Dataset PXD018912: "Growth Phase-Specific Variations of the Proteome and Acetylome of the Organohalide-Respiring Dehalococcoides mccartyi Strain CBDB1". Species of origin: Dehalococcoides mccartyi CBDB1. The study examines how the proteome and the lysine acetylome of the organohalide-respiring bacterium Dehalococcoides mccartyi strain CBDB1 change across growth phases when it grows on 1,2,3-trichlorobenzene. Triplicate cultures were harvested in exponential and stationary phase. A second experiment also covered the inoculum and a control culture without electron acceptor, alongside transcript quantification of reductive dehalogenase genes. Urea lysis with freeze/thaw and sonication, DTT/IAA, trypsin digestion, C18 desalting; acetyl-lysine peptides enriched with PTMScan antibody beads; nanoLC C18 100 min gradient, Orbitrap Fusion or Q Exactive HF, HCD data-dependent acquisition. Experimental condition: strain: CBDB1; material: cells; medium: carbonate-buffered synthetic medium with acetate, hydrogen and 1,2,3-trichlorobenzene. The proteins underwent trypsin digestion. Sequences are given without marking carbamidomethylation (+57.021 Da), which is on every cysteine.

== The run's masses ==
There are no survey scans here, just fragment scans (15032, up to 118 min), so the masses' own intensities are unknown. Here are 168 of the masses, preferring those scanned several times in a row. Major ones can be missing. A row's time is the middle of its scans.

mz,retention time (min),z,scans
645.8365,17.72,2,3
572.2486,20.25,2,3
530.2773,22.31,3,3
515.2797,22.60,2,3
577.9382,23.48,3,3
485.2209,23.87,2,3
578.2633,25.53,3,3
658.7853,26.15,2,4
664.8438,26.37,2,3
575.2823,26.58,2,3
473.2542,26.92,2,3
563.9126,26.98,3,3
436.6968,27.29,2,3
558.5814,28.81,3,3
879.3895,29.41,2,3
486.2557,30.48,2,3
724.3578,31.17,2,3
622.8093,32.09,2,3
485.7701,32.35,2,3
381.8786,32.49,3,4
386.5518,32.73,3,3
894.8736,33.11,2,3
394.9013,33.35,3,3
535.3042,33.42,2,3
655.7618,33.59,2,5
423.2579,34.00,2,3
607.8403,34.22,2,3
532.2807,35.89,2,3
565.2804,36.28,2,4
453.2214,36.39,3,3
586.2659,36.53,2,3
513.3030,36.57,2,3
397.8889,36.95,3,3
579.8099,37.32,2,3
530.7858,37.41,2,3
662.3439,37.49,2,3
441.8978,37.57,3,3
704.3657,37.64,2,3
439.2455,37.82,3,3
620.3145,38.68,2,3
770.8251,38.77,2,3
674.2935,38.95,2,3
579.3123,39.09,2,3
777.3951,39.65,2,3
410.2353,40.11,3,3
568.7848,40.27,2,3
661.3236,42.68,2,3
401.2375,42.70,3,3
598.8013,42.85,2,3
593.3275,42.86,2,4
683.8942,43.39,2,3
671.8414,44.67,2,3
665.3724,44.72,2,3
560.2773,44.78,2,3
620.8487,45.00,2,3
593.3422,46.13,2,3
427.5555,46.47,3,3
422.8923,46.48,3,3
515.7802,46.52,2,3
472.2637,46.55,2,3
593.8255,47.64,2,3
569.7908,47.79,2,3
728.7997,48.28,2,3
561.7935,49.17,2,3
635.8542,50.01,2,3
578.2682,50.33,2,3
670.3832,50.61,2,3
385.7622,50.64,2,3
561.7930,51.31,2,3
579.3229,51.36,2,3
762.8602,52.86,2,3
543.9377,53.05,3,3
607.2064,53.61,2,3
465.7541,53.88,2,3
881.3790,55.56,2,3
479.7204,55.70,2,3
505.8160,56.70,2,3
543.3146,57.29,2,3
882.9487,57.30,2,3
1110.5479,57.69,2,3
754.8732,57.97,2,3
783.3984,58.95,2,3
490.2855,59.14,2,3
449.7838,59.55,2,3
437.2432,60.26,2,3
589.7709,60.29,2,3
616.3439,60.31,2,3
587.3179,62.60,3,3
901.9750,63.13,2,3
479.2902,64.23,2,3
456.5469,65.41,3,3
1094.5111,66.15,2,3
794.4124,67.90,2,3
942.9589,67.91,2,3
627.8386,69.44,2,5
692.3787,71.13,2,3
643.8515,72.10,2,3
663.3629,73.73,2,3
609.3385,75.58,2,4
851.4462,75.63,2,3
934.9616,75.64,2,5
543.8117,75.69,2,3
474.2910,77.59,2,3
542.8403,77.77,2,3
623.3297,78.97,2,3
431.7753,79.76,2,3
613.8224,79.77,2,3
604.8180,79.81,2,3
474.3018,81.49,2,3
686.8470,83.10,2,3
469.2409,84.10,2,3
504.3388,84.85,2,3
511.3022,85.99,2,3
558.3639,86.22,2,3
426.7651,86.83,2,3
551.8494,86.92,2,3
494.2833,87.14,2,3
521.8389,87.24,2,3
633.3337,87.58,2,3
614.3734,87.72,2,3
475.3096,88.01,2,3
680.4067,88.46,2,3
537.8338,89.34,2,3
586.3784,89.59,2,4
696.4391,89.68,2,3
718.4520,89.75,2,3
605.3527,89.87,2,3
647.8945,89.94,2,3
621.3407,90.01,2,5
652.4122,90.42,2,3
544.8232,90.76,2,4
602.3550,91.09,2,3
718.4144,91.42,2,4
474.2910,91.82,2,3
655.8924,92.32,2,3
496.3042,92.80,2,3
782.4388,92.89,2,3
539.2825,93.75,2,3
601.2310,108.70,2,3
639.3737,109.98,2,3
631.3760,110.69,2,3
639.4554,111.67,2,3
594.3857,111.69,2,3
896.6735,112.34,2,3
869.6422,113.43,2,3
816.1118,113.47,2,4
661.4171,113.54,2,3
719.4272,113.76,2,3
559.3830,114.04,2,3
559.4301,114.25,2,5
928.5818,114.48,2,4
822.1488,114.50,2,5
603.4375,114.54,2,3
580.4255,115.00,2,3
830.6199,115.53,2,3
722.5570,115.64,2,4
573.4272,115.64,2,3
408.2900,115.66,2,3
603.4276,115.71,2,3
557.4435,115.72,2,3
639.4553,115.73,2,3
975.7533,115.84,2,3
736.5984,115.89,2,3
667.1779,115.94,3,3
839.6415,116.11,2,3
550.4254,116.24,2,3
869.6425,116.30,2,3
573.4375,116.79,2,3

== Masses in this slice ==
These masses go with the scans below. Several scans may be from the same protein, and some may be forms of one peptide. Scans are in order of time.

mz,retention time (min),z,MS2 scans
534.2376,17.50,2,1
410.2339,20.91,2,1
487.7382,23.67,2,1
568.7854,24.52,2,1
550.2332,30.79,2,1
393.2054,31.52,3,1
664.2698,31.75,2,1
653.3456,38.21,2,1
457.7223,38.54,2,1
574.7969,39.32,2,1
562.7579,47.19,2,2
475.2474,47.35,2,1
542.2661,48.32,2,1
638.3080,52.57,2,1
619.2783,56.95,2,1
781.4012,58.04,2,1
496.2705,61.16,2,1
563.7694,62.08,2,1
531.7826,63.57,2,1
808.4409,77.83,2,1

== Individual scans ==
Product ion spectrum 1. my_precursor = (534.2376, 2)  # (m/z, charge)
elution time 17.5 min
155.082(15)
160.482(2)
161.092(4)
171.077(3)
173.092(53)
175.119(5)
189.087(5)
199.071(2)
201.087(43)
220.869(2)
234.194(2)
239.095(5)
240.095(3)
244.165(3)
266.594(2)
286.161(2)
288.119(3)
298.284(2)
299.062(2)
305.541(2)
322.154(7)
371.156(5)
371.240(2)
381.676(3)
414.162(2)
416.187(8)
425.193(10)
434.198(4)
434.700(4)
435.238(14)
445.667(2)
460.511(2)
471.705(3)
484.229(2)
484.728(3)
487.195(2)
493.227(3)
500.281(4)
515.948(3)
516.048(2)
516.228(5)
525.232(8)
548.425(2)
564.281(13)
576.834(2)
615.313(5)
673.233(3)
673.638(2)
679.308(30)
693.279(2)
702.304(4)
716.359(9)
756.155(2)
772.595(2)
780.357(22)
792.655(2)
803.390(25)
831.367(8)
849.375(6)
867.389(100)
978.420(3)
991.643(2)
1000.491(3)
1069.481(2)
Fragment annotation: y1 +R 175.119; y2 +M(ox) 322.154; y3 +I 435.238; y4 +E 564.281; y5 +D 679.308; y6 +T 780.357; y7 +S 867.389; y7++ 434.198; b2 +AE 201.087; b3 +S 288.119; y3-CH4SO 371.240; y4-CH4SO 500.281; y5-CH4SO 615.313; y6-CH4SO 716.359; y6-H2O++ 381.676; y7-CH4SO 803.390; y7-H2O 849.375; y7-H2O++ 425.193; y8-H2O 978.420; b4-H2O 371.156; a2 173.092; parent-H2O++ 525.232; ST-CO internal 161.092; ST-H2O internal 171.077; ST internal 189.087; y7++ iso1 434.700
Top candidate: AESTDEIM(ox)R
Assignment confidence: 99%

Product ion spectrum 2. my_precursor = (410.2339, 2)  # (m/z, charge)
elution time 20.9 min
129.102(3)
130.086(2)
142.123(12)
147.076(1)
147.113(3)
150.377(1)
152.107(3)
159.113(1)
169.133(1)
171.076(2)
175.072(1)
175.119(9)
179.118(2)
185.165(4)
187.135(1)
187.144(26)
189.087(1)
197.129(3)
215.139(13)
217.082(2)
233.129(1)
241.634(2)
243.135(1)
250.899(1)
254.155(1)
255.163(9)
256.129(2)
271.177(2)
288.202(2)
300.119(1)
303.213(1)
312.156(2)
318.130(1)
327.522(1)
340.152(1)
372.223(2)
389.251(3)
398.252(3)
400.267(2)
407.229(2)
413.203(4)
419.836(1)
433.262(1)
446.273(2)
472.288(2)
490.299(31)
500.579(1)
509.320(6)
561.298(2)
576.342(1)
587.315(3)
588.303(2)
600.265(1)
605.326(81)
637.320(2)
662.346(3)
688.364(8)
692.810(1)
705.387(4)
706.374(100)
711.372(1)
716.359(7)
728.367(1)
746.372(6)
Fragment annotation: y1 +R 175.119; y2 +L 288.202; y3 +T 389.251; y4 +T 490.299; y5 +D 605.326; y6 +T 706.374; b2 +IT 215.139; y2-NH3 271.177; y3-NH3 372.223; y4-H2O 472.288; y5-H2O 587.315; y5-NH3 588.303; y6-H2O 688.364; b2-H2O 197.129; b3-H2O 312.156; b4-H2O 413.203; a2 187.144; TD-CO internal 189.087; TD internal 217.082; TDT-H2O internal 300.119; TDT internal 318.130
Top candidate: ITDTTLR
Assignment confidence: 98%

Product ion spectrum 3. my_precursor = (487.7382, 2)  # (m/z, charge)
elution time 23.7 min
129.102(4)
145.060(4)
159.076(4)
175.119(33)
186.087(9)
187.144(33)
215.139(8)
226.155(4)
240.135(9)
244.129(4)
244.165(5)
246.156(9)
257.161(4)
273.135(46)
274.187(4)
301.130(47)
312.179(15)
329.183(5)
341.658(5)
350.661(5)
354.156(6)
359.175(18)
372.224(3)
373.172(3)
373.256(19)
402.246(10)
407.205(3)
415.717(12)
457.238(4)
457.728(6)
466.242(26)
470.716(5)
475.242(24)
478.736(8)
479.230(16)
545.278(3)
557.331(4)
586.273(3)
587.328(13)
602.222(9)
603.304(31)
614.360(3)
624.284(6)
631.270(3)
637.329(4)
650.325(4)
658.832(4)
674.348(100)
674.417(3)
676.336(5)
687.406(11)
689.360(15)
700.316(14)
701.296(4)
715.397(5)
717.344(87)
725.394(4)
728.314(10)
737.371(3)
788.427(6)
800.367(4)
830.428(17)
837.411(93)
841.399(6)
Fragment annotation: y1 +R 175.119; y2 +V 274.187; y3 +V 373.256; y6 +ADD 674.348; y7 +Y 837.411; b2 +HY 301.130; b5 +ADD 602.222; b6 +V 701.296; y2-NH3 257.161; b3-H2O 354.156; a2 273.135; parent-H2O++ 478.736; parent-NH3++ 479.230
Top candidate: HYADDVVR
Assignment confidence: 99%

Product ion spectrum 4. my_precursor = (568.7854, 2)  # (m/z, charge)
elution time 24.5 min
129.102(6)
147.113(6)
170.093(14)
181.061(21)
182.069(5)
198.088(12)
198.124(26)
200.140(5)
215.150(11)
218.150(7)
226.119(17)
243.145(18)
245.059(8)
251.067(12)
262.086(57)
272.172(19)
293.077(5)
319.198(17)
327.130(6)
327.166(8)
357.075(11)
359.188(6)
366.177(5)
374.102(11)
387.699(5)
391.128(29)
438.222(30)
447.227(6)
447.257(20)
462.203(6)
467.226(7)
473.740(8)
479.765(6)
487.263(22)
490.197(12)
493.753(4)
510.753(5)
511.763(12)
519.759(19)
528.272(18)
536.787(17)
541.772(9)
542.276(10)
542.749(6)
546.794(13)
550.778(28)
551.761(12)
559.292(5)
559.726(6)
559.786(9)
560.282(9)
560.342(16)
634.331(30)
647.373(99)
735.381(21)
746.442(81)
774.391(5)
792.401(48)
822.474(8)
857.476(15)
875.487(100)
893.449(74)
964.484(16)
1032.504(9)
Fragment annotation: y1 +K 147.113; y2 +A 218.150; y3 +T 319.198; y4 +Q 447.257; y5 +I 560.342; y6 +S 647.373; y7 +V 746.442; y8 +E 875.487; y9++ +M(ox) 511.763; b2 +NM(ox) 262.086; b3 +E 391.128; b4 +V 490.197; y1-H2O 129.102; y2-H2O 200.140; y8-H2O 857.476; y9-CH4SO++ 479.765; b2-CH4SO 198.088; b2-NH3 245.059; b3-CH4SO 327.130; b3-NH3 374.102; a4 462.203; parent-CH4SO++ 536.787; parent-H2O++ 559.786; parent-H2O++ iso1 560.282
Top candidate: NM(ox)EVSIQTAK
Assignment confidence: 99%

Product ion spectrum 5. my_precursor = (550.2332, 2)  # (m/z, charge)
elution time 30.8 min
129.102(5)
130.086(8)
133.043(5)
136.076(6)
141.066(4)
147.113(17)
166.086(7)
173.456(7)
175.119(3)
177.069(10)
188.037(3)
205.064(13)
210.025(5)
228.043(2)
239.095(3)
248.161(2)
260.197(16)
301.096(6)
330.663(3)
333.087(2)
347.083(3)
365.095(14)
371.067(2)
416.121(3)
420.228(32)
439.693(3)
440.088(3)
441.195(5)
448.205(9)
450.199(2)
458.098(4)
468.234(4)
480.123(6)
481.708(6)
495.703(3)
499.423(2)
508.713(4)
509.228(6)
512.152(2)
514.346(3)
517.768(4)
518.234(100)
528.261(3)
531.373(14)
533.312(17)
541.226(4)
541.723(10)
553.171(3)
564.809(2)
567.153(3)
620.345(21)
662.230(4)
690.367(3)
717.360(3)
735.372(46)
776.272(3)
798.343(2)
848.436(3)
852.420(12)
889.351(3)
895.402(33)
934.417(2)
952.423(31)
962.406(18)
Fragment annotation: y1 +K 147.113; y2 +I 260.197; y3 +C 420.228; y4 +I 533.312; y5 +S 620.345; y6 +D 735.372; y7 +C 895.402; y7++ 448.205; y8 +G 952.423; b2 +M(ox)G 205.064; b3 +C 365.095; b4 +D 480.123; b5 +S 567.153; y1-H2O 129.102; y1-NH3 130.086; y6-H2O 717.360; y7-NH3++ 439.693; y8-H2O 934.417; b2-CH4SO 141.066; b3-CH4SO 301.096; b3-H2O 347.083; b4-CH4SO 416.121; b6-H2O 662.230; b7-CH4SO 776.272; b8-CH4SO 889.351; a2 177.069; parent-CH4SO++ 518.234; parent-H2O++ 541.226; parent-NH3++ 541.723; GCD internal 333.087; imm(C(cam)) 133.043
Top candidate: M(ox)GCDSICIK
Assignment confidence: 99%

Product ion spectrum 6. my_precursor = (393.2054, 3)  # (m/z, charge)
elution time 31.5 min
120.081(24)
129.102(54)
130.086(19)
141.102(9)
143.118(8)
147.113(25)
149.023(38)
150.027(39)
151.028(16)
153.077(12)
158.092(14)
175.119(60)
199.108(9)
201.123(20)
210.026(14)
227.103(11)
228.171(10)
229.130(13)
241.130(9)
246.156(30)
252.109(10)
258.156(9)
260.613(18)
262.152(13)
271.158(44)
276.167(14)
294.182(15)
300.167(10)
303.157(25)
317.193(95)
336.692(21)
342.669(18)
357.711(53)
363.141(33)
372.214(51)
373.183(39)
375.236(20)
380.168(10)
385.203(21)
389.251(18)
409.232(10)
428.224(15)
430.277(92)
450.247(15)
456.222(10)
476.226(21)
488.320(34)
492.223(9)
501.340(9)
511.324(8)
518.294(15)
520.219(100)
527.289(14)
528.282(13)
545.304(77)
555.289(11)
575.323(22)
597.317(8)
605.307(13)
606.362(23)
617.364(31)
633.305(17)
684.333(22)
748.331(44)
Fragment annotation: y1 +R 175.119; y2 +A 246.156; y3 +A 317.193; y4 +I 430.277; y5 +D 545.304; b2 +TR 258.156; b3 +D 373.183; b4 +M(ox) 520.219; b4++ 260.613; b5 +I 633.305; b6 +D 748.331; y1-NH3 158.092; y2-NH3 229.130; y3-NH3 300.167; y5-H2O 527.289; y5-NH3 528.282; b2-NH3 241.130; b4-CH4SO 456.222; b6-CH4SO 684.333; a4 492.223; a5 605.307
Top candidate: TRDM(ox)IDIAAR
Assignment confidence: 99%

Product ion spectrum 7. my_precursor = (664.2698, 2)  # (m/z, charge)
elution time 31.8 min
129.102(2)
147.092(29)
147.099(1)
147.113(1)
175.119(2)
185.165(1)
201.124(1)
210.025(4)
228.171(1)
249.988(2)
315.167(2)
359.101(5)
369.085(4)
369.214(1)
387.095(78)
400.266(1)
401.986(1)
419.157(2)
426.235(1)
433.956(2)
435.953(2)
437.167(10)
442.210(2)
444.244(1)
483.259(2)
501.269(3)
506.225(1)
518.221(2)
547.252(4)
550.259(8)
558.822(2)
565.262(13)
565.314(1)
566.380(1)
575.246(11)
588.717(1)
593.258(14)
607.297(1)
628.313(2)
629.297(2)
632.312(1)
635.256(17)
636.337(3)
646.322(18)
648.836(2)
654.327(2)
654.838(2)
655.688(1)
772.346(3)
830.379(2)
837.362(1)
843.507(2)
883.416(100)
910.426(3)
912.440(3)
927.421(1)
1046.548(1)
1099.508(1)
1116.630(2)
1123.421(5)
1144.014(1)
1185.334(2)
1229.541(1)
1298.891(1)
Fragment annotation: -
Top candidate: unknown

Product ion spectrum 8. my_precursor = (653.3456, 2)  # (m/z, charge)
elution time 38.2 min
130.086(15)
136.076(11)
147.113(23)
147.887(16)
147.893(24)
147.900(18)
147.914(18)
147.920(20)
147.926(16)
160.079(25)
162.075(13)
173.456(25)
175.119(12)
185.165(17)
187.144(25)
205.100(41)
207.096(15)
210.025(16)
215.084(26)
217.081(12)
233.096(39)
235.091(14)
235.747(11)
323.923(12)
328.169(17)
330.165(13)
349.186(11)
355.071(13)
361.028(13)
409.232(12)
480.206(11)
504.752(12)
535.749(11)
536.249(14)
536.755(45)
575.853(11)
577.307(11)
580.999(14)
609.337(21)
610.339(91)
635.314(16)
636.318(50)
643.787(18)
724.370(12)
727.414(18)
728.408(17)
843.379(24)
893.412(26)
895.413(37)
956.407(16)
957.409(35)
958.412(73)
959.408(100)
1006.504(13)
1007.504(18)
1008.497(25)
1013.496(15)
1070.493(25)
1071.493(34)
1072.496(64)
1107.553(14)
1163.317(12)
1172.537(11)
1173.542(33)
Fragment annotation: -
Top candidate: no peptide assigned

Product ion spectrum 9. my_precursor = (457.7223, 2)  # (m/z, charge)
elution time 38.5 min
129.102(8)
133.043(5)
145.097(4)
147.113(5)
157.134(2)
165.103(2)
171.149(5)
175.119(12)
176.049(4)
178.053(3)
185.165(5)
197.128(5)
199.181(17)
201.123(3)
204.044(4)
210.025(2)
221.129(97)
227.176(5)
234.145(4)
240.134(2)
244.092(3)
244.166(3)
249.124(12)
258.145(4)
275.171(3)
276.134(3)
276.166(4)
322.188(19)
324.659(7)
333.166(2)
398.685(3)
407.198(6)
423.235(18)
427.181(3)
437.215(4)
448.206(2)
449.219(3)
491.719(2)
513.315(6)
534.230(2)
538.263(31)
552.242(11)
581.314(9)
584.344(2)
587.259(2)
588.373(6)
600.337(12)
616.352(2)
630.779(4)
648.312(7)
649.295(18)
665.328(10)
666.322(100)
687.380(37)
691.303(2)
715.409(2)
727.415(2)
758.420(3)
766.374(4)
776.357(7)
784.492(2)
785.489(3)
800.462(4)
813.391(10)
Fragment annotation: y1 +R 175.119; y2 +T 276.166; y3 +F 423.235; y4 +D 538.263; y5 +Q 666.322; y6 +F 813.391; y6++ 407.198; b2 +TF 249.124; y5-H2O 648.312; y5-NH3 649.295; y5-H2O++ 324.659; y6-NH3++ 398.685; a2 221.129; QD internal 244.092; FQ internal 276.134
Top candidate: TFQDFTR
Assignment confidence: 95%

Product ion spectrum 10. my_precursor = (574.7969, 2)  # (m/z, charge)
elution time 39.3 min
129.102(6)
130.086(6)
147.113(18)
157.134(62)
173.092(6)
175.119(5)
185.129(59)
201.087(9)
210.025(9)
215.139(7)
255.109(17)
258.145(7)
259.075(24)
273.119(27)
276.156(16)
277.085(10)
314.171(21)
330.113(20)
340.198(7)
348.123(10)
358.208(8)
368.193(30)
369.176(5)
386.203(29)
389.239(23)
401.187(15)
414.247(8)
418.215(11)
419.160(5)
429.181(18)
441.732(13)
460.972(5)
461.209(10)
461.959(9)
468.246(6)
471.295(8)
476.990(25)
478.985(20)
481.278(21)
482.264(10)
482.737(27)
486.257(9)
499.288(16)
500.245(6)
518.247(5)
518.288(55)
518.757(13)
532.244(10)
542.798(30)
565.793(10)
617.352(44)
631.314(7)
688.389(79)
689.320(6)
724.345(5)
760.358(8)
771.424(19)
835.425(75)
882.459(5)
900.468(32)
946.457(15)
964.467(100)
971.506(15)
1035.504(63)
Fragment annotation: y1 +K 147.113; y2 +E 276.156; y3 +L 389.239; y4 +E 518.288; y5 +V 617.352; y6 +A 688.389; y7 +M(ox) 835.425; y7++ 418.215; y8 +E 964.467; y8++ 482.737; y9 +A 1035.504; b2 +LA 185.129; b3 +E 314.171; b4 +M(ox) 461.209; b5 +A 532.244; b6 +V 631.314; b7 +E 760.358; y1-H2O 129.102; y1-NH3 130.086; y2-H2O 258.145; y7-CH4SO 771.424; y8-CH4SO 900.468; y8-H2O 946.457; y9-CH4SO 971.506; b5-CH4SO 468.246; a2 157.134; parent-CH4SO++ 542.798; parent-H2O++ 565.793; AE-CO internal 173.092; AE internal 201.087; EM(ox)-H2O internal 259.075; EM(ox) internal 277.085; AEM(ox)-H2O internal 330.113; AEM(ox) internal 348.123; AEM(ox)A internal 419.160
Top candidate: LAEM(ox)AVELEK
Assignment confidence: 99%

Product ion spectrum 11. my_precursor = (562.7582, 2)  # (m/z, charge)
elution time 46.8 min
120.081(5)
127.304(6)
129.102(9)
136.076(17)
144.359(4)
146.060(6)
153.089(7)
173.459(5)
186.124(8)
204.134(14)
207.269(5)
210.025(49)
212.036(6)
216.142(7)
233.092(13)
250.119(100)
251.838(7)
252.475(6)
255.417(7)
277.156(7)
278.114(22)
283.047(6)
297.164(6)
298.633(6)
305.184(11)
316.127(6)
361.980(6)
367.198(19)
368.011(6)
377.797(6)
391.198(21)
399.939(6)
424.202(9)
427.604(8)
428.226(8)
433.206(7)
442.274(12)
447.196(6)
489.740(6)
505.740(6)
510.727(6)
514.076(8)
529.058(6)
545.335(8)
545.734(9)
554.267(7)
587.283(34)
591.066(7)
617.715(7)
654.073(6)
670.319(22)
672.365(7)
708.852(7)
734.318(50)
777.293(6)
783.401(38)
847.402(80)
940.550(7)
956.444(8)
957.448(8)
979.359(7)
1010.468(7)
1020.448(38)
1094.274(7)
Fragment annotation: y2 +GK 204.134; y3 +Y 367.198; y5 +GY 587.283; y6 +M(ox) 734.318; y7 +L 847.402; y7++ 424.202; y8 +Y 1010.468; y8++ 505.740; b2 +NY 278.114; b3 +L 391.198; y1-H2O 129.102; y2-H2O 186.124; y6-CH4SO 670.319; y7-CH4SO 783.401; a2 250.119; YL internal 277.156; imm(Y) 136.076
Top candidate: NYLM(ox)GYYGK
Assignment confidence: 99%

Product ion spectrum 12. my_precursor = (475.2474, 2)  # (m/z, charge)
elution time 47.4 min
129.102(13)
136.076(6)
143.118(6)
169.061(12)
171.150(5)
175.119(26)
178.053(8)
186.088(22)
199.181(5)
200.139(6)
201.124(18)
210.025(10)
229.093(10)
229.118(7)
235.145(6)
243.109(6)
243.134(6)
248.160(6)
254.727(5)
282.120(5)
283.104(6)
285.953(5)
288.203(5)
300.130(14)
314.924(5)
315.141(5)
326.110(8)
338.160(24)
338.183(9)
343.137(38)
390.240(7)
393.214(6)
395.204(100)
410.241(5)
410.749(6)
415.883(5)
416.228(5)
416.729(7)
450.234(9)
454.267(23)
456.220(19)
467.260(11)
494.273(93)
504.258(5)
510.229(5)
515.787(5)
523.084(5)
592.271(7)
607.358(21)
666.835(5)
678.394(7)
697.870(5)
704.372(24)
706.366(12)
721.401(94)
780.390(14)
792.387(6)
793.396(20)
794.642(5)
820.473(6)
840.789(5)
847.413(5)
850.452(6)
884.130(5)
Fragment annotation: y1 +R 175.119; y2 +Y 338.183; y3 +G 395.204; y4 +V 494.273; y5 +L 607.358; y6 +N 721.401; b2 +(carb)-GQ 229.093; b3 +N 343.137; b4 +L 456.220; y6-NH3 704.372; b3-NH3 326.110; a3 315.141; QN internal 243.109; imm(Y) 136.076
Top candidate: (carb)-GQNLVGYR
Assignment confidence: 90%

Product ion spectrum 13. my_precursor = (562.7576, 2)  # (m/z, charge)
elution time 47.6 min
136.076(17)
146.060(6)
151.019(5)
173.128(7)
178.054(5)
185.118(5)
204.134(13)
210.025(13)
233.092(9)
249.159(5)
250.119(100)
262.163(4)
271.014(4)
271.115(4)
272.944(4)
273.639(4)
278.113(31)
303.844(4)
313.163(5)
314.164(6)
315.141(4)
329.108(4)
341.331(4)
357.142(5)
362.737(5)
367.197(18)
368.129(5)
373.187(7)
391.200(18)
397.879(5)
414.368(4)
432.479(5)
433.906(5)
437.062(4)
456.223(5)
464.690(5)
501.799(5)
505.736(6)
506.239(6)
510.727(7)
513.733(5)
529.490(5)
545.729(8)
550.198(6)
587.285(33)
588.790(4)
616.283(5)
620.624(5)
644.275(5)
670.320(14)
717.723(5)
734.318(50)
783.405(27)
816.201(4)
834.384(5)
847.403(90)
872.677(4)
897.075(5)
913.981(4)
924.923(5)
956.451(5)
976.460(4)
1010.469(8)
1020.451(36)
Same precursor as scan 11. Recurring here: that scan's b3, y2, y3, y5, y6, y7, y8 and y8++.
Fragment annotation: y2 +GK 204.134; y3 +Y 367.197; y5 +GY 587.285; y6 +M(ox) 734.318; y7 +L 847.403; y8 +Y 1010.469; y8++ 505.736; b2 +NY 278.113; b3 +L 391.200; y6-CH4SO 670.320; y7-CH4SO 783.405; b3-H2O 373.187; a2 250.119; M(ox)GY internal 368.129; imm(Y) 136.076; y8++ iso1 506.239
Top candidate: NYLM(ox)GYYGK
Assignment confidence: 99%

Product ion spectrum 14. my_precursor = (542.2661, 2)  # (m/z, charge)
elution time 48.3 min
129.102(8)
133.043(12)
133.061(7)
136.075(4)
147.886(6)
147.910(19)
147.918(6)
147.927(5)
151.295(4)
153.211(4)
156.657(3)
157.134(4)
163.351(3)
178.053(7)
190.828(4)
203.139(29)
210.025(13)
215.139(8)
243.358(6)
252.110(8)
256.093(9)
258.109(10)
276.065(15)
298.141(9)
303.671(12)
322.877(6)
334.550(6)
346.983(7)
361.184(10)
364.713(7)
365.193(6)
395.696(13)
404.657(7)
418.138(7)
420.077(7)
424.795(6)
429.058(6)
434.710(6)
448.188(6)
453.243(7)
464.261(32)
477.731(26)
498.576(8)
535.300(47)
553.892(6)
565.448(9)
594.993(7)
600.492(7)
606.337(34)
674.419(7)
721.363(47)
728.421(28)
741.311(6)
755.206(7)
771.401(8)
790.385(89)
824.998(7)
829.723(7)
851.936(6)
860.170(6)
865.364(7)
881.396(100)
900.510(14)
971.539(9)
Fragment annotation: y2 +LA 203.139; b2 +HN 252.110; b3 +L 365.193; b4 +V 464.261; b5 +A 535.300; b6 +A 606.337; b6++ 303.671; b7 +D 721.363; b7++ 361.184; b8 +C 881.396; AAD internal 258.109; AADC internal 418.138; imm(C(cam)) 133.043
Top candidate: HNLVAADCLA
Assignment confidence: 99%

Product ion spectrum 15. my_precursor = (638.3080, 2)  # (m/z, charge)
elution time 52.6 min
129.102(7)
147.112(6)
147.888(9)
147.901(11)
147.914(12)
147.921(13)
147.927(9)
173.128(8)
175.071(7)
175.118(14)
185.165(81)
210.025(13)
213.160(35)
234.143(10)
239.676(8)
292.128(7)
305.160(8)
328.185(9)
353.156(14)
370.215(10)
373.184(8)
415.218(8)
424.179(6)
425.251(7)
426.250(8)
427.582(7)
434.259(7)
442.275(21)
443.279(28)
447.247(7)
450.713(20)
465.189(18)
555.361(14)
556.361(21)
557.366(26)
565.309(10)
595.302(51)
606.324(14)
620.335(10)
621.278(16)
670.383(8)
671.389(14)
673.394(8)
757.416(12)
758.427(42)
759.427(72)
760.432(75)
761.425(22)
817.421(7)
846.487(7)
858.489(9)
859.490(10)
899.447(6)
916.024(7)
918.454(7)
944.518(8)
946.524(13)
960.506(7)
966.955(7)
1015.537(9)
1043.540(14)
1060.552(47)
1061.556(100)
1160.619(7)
Fragment annotation: -
Top candidate: no confident match

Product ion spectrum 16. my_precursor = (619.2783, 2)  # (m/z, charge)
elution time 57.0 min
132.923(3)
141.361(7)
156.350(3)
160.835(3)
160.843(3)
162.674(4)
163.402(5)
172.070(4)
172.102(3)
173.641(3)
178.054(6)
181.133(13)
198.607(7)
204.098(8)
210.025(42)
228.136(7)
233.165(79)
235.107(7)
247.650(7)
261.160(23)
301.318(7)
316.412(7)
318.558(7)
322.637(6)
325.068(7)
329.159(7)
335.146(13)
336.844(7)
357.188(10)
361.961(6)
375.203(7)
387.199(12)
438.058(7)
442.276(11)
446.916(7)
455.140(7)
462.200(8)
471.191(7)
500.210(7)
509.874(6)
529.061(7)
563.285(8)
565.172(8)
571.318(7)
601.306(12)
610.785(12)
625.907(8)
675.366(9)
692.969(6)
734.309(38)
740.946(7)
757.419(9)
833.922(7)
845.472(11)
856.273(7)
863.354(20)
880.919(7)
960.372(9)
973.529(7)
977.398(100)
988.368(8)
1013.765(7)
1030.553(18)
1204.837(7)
Fragment annotation: y5 734.309; y6 +E 863.354; y7 +N 977.398; b2 +FL 261.160; b3 +N 375.203; y7-NH3 960.372; b3-H2O 357.188; a2 233.165
Top candidate: FLNEDPW(diox)ER
Assignment confidence: 35%
Alternative assignments: something else, probability 65%

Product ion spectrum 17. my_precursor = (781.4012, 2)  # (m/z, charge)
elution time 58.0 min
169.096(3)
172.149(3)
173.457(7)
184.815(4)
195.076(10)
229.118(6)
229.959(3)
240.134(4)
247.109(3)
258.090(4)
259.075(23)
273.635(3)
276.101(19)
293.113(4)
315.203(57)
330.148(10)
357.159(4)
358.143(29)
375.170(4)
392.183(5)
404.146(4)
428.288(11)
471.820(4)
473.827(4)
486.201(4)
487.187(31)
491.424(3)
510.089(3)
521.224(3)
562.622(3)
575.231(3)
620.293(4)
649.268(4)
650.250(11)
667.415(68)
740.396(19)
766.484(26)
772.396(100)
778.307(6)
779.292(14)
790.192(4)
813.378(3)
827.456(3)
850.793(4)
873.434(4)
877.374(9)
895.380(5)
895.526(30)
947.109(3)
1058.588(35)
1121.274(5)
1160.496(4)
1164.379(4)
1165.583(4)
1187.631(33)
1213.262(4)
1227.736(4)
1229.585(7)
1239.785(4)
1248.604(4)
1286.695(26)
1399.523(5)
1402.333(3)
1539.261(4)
Fragment annotation: y3 +PAK 315.203; y4 +L 428.288; y7 +PAA 667.415; y8 +V 766.484; y9 +E 895.526; y10 +Y 1058.588; y11 +E 1187.631; y12 +V 1286.695; b2 +QM(ox) 276.101; b3 +V 375.170; b7 895.380; b2-H2O 258.090; b2-NH3 259.075; b3-H2O 357.159; b3-NH3 358.143; b4-H2O 486.201; b4-NH3 487.187; b5-H2O 649.268; b5-NH3 650.250; b6-H2O 778.307; b6-NH3 779.292; b7-H2O 877.374; b11-H2O 1229.585; parent-H2O++ 772.396; PA internal 169.096; VE internal 229.118; PAA internal 240.134; M(ox)V internal 247.109; EY internal 293.113; VEY internal 392.183; VEYE internal 521.224
Top candidate: QM(ox)VEYEVPAALPAK
Assignment confidence: 99%

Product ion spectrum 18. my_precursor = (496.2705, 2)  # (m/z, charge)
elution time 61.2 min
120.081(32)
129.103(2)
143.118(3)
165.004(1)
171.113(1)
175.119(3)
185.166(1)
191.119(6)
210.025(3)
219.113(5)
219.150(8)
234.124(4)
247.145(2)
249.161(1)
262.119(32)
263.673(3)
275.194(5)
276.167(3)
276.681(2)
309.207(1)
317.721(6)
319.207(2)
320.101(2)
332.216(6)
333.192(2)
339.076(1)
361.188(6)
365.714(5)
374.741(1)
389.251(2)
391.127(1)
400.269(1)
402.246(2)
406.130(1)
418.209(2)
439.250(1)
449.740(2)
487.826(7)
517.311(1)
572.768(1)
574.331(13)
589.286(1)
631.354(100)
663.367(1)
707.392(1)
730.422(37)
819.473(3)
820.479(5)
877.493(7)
Fragment annotation: y1 +R 175.119; b2 +FV 247.145; b3 +N 361.188; b6 +AKA 631.354; a2 219.150; a3 333.192; imm(F) 120.081
Top candidate: FVNAKAEGR
Assignment confidence: 75%
Alternative assignments: something else, probability 25%

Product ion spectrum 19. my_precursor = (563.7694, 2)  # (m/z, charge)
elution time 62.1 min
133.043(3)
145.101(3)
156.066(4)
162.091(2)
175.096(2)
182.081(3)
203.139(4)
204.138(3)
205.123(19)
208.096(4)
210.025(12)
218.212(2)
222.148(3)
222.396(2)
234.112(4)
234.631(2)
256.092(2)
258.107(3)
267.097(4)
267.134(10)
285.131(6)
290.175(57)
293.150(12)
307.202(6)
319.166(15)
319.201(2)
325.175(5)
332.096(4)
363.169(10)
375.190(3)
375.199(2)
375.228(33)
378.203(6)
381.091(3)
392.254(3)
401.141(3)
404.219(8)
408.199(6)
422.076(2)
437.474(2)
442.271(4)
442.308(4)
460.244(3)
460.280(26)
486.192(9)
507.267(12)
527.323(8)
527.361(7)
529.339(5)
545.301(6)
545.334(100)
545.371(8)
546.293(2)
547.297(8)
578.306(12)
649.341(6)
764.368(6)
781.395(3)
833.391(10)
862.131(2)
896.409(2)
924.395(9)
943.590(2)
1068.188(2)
Fragment annotation: y2 +LA 203.139; y3 +C 363.169; b3 +(carb)-HNL 408.199; b4 +V 507.267; b5 +A 578.306; b6 +A 649.341; b6++ 325.175; b7 +D 764.368; b8 +C 924.395; a8 896.409; imm(C(cam)) 133.043
Top candidate: (carb)-HNLVAADCLA
Assignment confidence: 35%
Alternative assignments: something else, probability 65%

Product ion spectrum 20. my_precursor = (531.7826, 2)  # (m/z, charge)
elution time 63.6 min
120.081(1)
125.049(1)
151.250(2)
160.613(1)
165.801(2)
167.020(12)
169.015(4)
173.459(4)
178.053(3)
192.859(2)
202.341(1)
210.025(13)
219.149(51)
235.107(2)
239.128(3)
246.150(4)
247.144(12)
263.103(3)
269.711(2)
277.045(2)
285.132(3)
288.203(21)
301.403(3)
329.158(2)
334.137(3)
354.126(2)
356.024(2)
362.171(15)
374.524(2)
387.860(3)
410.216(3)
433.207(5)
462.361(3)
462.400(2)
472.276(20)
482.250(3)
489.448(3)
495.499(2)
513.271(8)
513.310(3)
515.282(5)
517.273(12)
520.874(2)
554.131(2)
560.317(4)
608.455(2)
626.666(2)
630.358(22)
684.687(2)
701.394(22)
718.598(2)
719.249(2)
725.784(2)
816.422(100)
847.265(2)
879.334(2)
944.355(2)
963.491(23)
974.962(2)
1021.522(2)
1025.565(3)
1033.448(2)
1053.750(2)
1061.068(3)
Fragment annotation: y2 +IR 288.203; y4 +ND 517.273; y5 +L 630.358; y6 +A 701.394; y7 +D 816.422; y8 +F 963.491; y8++ 482.250; b2 +VF 247.144; b3 +D 362.171; b4 +A 433.207; a2 219.149; FD-CO internal 235.107; FD internal 263.103; FDA internal 334.137; imm(F) 120.081
Top candidate: VFDALNDIR
Assignment confidence: 99%

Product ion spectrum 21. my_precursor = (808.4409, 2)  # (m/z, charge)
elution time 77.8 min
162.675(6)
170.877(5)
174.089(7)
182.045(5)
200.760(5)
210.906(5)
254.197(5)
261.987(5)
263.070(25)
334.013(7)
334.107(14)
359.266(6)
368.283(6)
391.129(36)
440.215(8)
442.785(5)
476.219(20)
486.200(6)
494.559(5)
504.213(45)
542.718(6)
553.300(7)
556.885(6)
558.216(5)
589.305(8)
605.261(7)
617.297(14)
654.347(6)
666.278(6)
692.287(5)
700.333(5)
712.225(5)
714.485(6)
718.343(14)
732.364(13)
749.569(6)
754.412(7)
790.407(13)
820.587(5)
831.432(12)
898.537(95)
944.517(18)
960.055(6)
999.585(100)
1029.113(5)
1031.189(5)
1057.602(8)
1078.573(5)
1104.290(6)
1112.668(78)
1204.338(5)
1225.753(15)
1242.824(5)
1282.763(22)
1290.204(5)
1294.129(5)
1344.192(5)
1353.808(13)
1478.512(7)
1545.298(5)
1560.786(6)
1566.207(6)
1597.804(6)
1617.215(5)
Fragment annotation: y3 +LVK 359.266; y9 898.537; y10 +T 999.585; y11 +I 1112.668; y12 +L 1225.753; y13 +G 1282.763; y14 +A 1353.808; b2 +DM(ox) 263.070; b3 +A 334.107; b4 +G 391.129; b5 +L 504.213; b6 +I 617.297; b7 +T 718.343; b5-CH4SO 440.215; b5-H2O 486.200; b6-CH4SO 553.300; b7-CH4SO 654.347; b7-H2O 700.333; a5 476.219; a6 589.305
Top candidate: DM(ox)AGLITPTAAAQLVK
Assignment confidence: 90%
Probable second peptide in the scan: DAADNAILVAESAAQR, 2+, precursor 807.91. Ions: b6 558.216; y7 732.364; y8 831.432; y9 944.517; y10 1057.602

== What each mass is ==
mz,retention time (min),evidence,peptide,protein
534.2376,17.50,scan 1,AESTDEIM(ox)R,ddl
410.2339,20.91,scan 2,ITDTTLR,oadA
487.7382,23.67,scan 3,HYADDVVR,oadA
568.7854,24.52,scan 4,NM(ox)EVSIQTAK,oadA
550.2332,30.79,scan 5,M(ox)GCDSICIK,oadA
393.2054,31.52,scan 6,TRDM(ox)IDIAAR,oadA
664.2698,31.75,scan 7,unlabelled,-
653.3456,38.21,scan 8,unlabelled,-
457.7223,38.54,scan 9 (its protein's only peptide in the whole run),TFQDFTR,AAA+ ATPase domain-containing protein (A0A916P5E4) (rests on one peptide)
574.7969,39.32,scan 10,LAEM(ox)AVELEK,oadA
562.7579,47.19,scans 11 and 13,NYLM(ox)GYYGK,oadA
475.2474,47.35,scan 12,(carb)-GQNLVGYR,oadA
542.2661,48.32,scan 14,HNLVAADCLA,ddl
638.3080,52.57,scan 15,unlabelled,-
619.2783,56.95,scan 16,FLNEDPW(diox)ER (only a guess),"oadA, if the peptide is right"
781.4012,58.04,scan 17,QM(ox)VEYEVPAALPAK,ddl
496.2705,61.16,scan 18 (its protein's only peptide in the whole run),FVNAKAEGR (uncertain),"DNA-binding response regulator, LuxR family (A0A916KMR0), if the peptide is right (rests on one peptide)"
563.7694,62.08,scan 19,(carb)-HNLVAADCLA (only a guess),"ddl, if the peptide is right"
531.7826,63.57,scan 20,VFDALNDIR,oadA
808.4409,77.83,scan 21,DM(ox)AGLITPTAAAQLVK,oadA

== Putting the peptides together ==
- Scans 1, 14 and 17: 3 peptides of D-ala D-alanine ligase (ddl, A0A916KM45). These scans cover residues 167-175, 238-251 and 329-338 of its 338 residues. Scan 19 may belong here too.
- Scans 2, 3, 4, 5, 6, 10, 11, 12, 13, 20 and 21: 10 peptides of Oxaloacetate decarboxylase, alpha subunit (oadA, A0A916P3C2). These scans cover residues 5-11, 24-33, 83-98, 114-132, 155-189 and 367-375 of its 582 residues. Scan 16 may belong here too.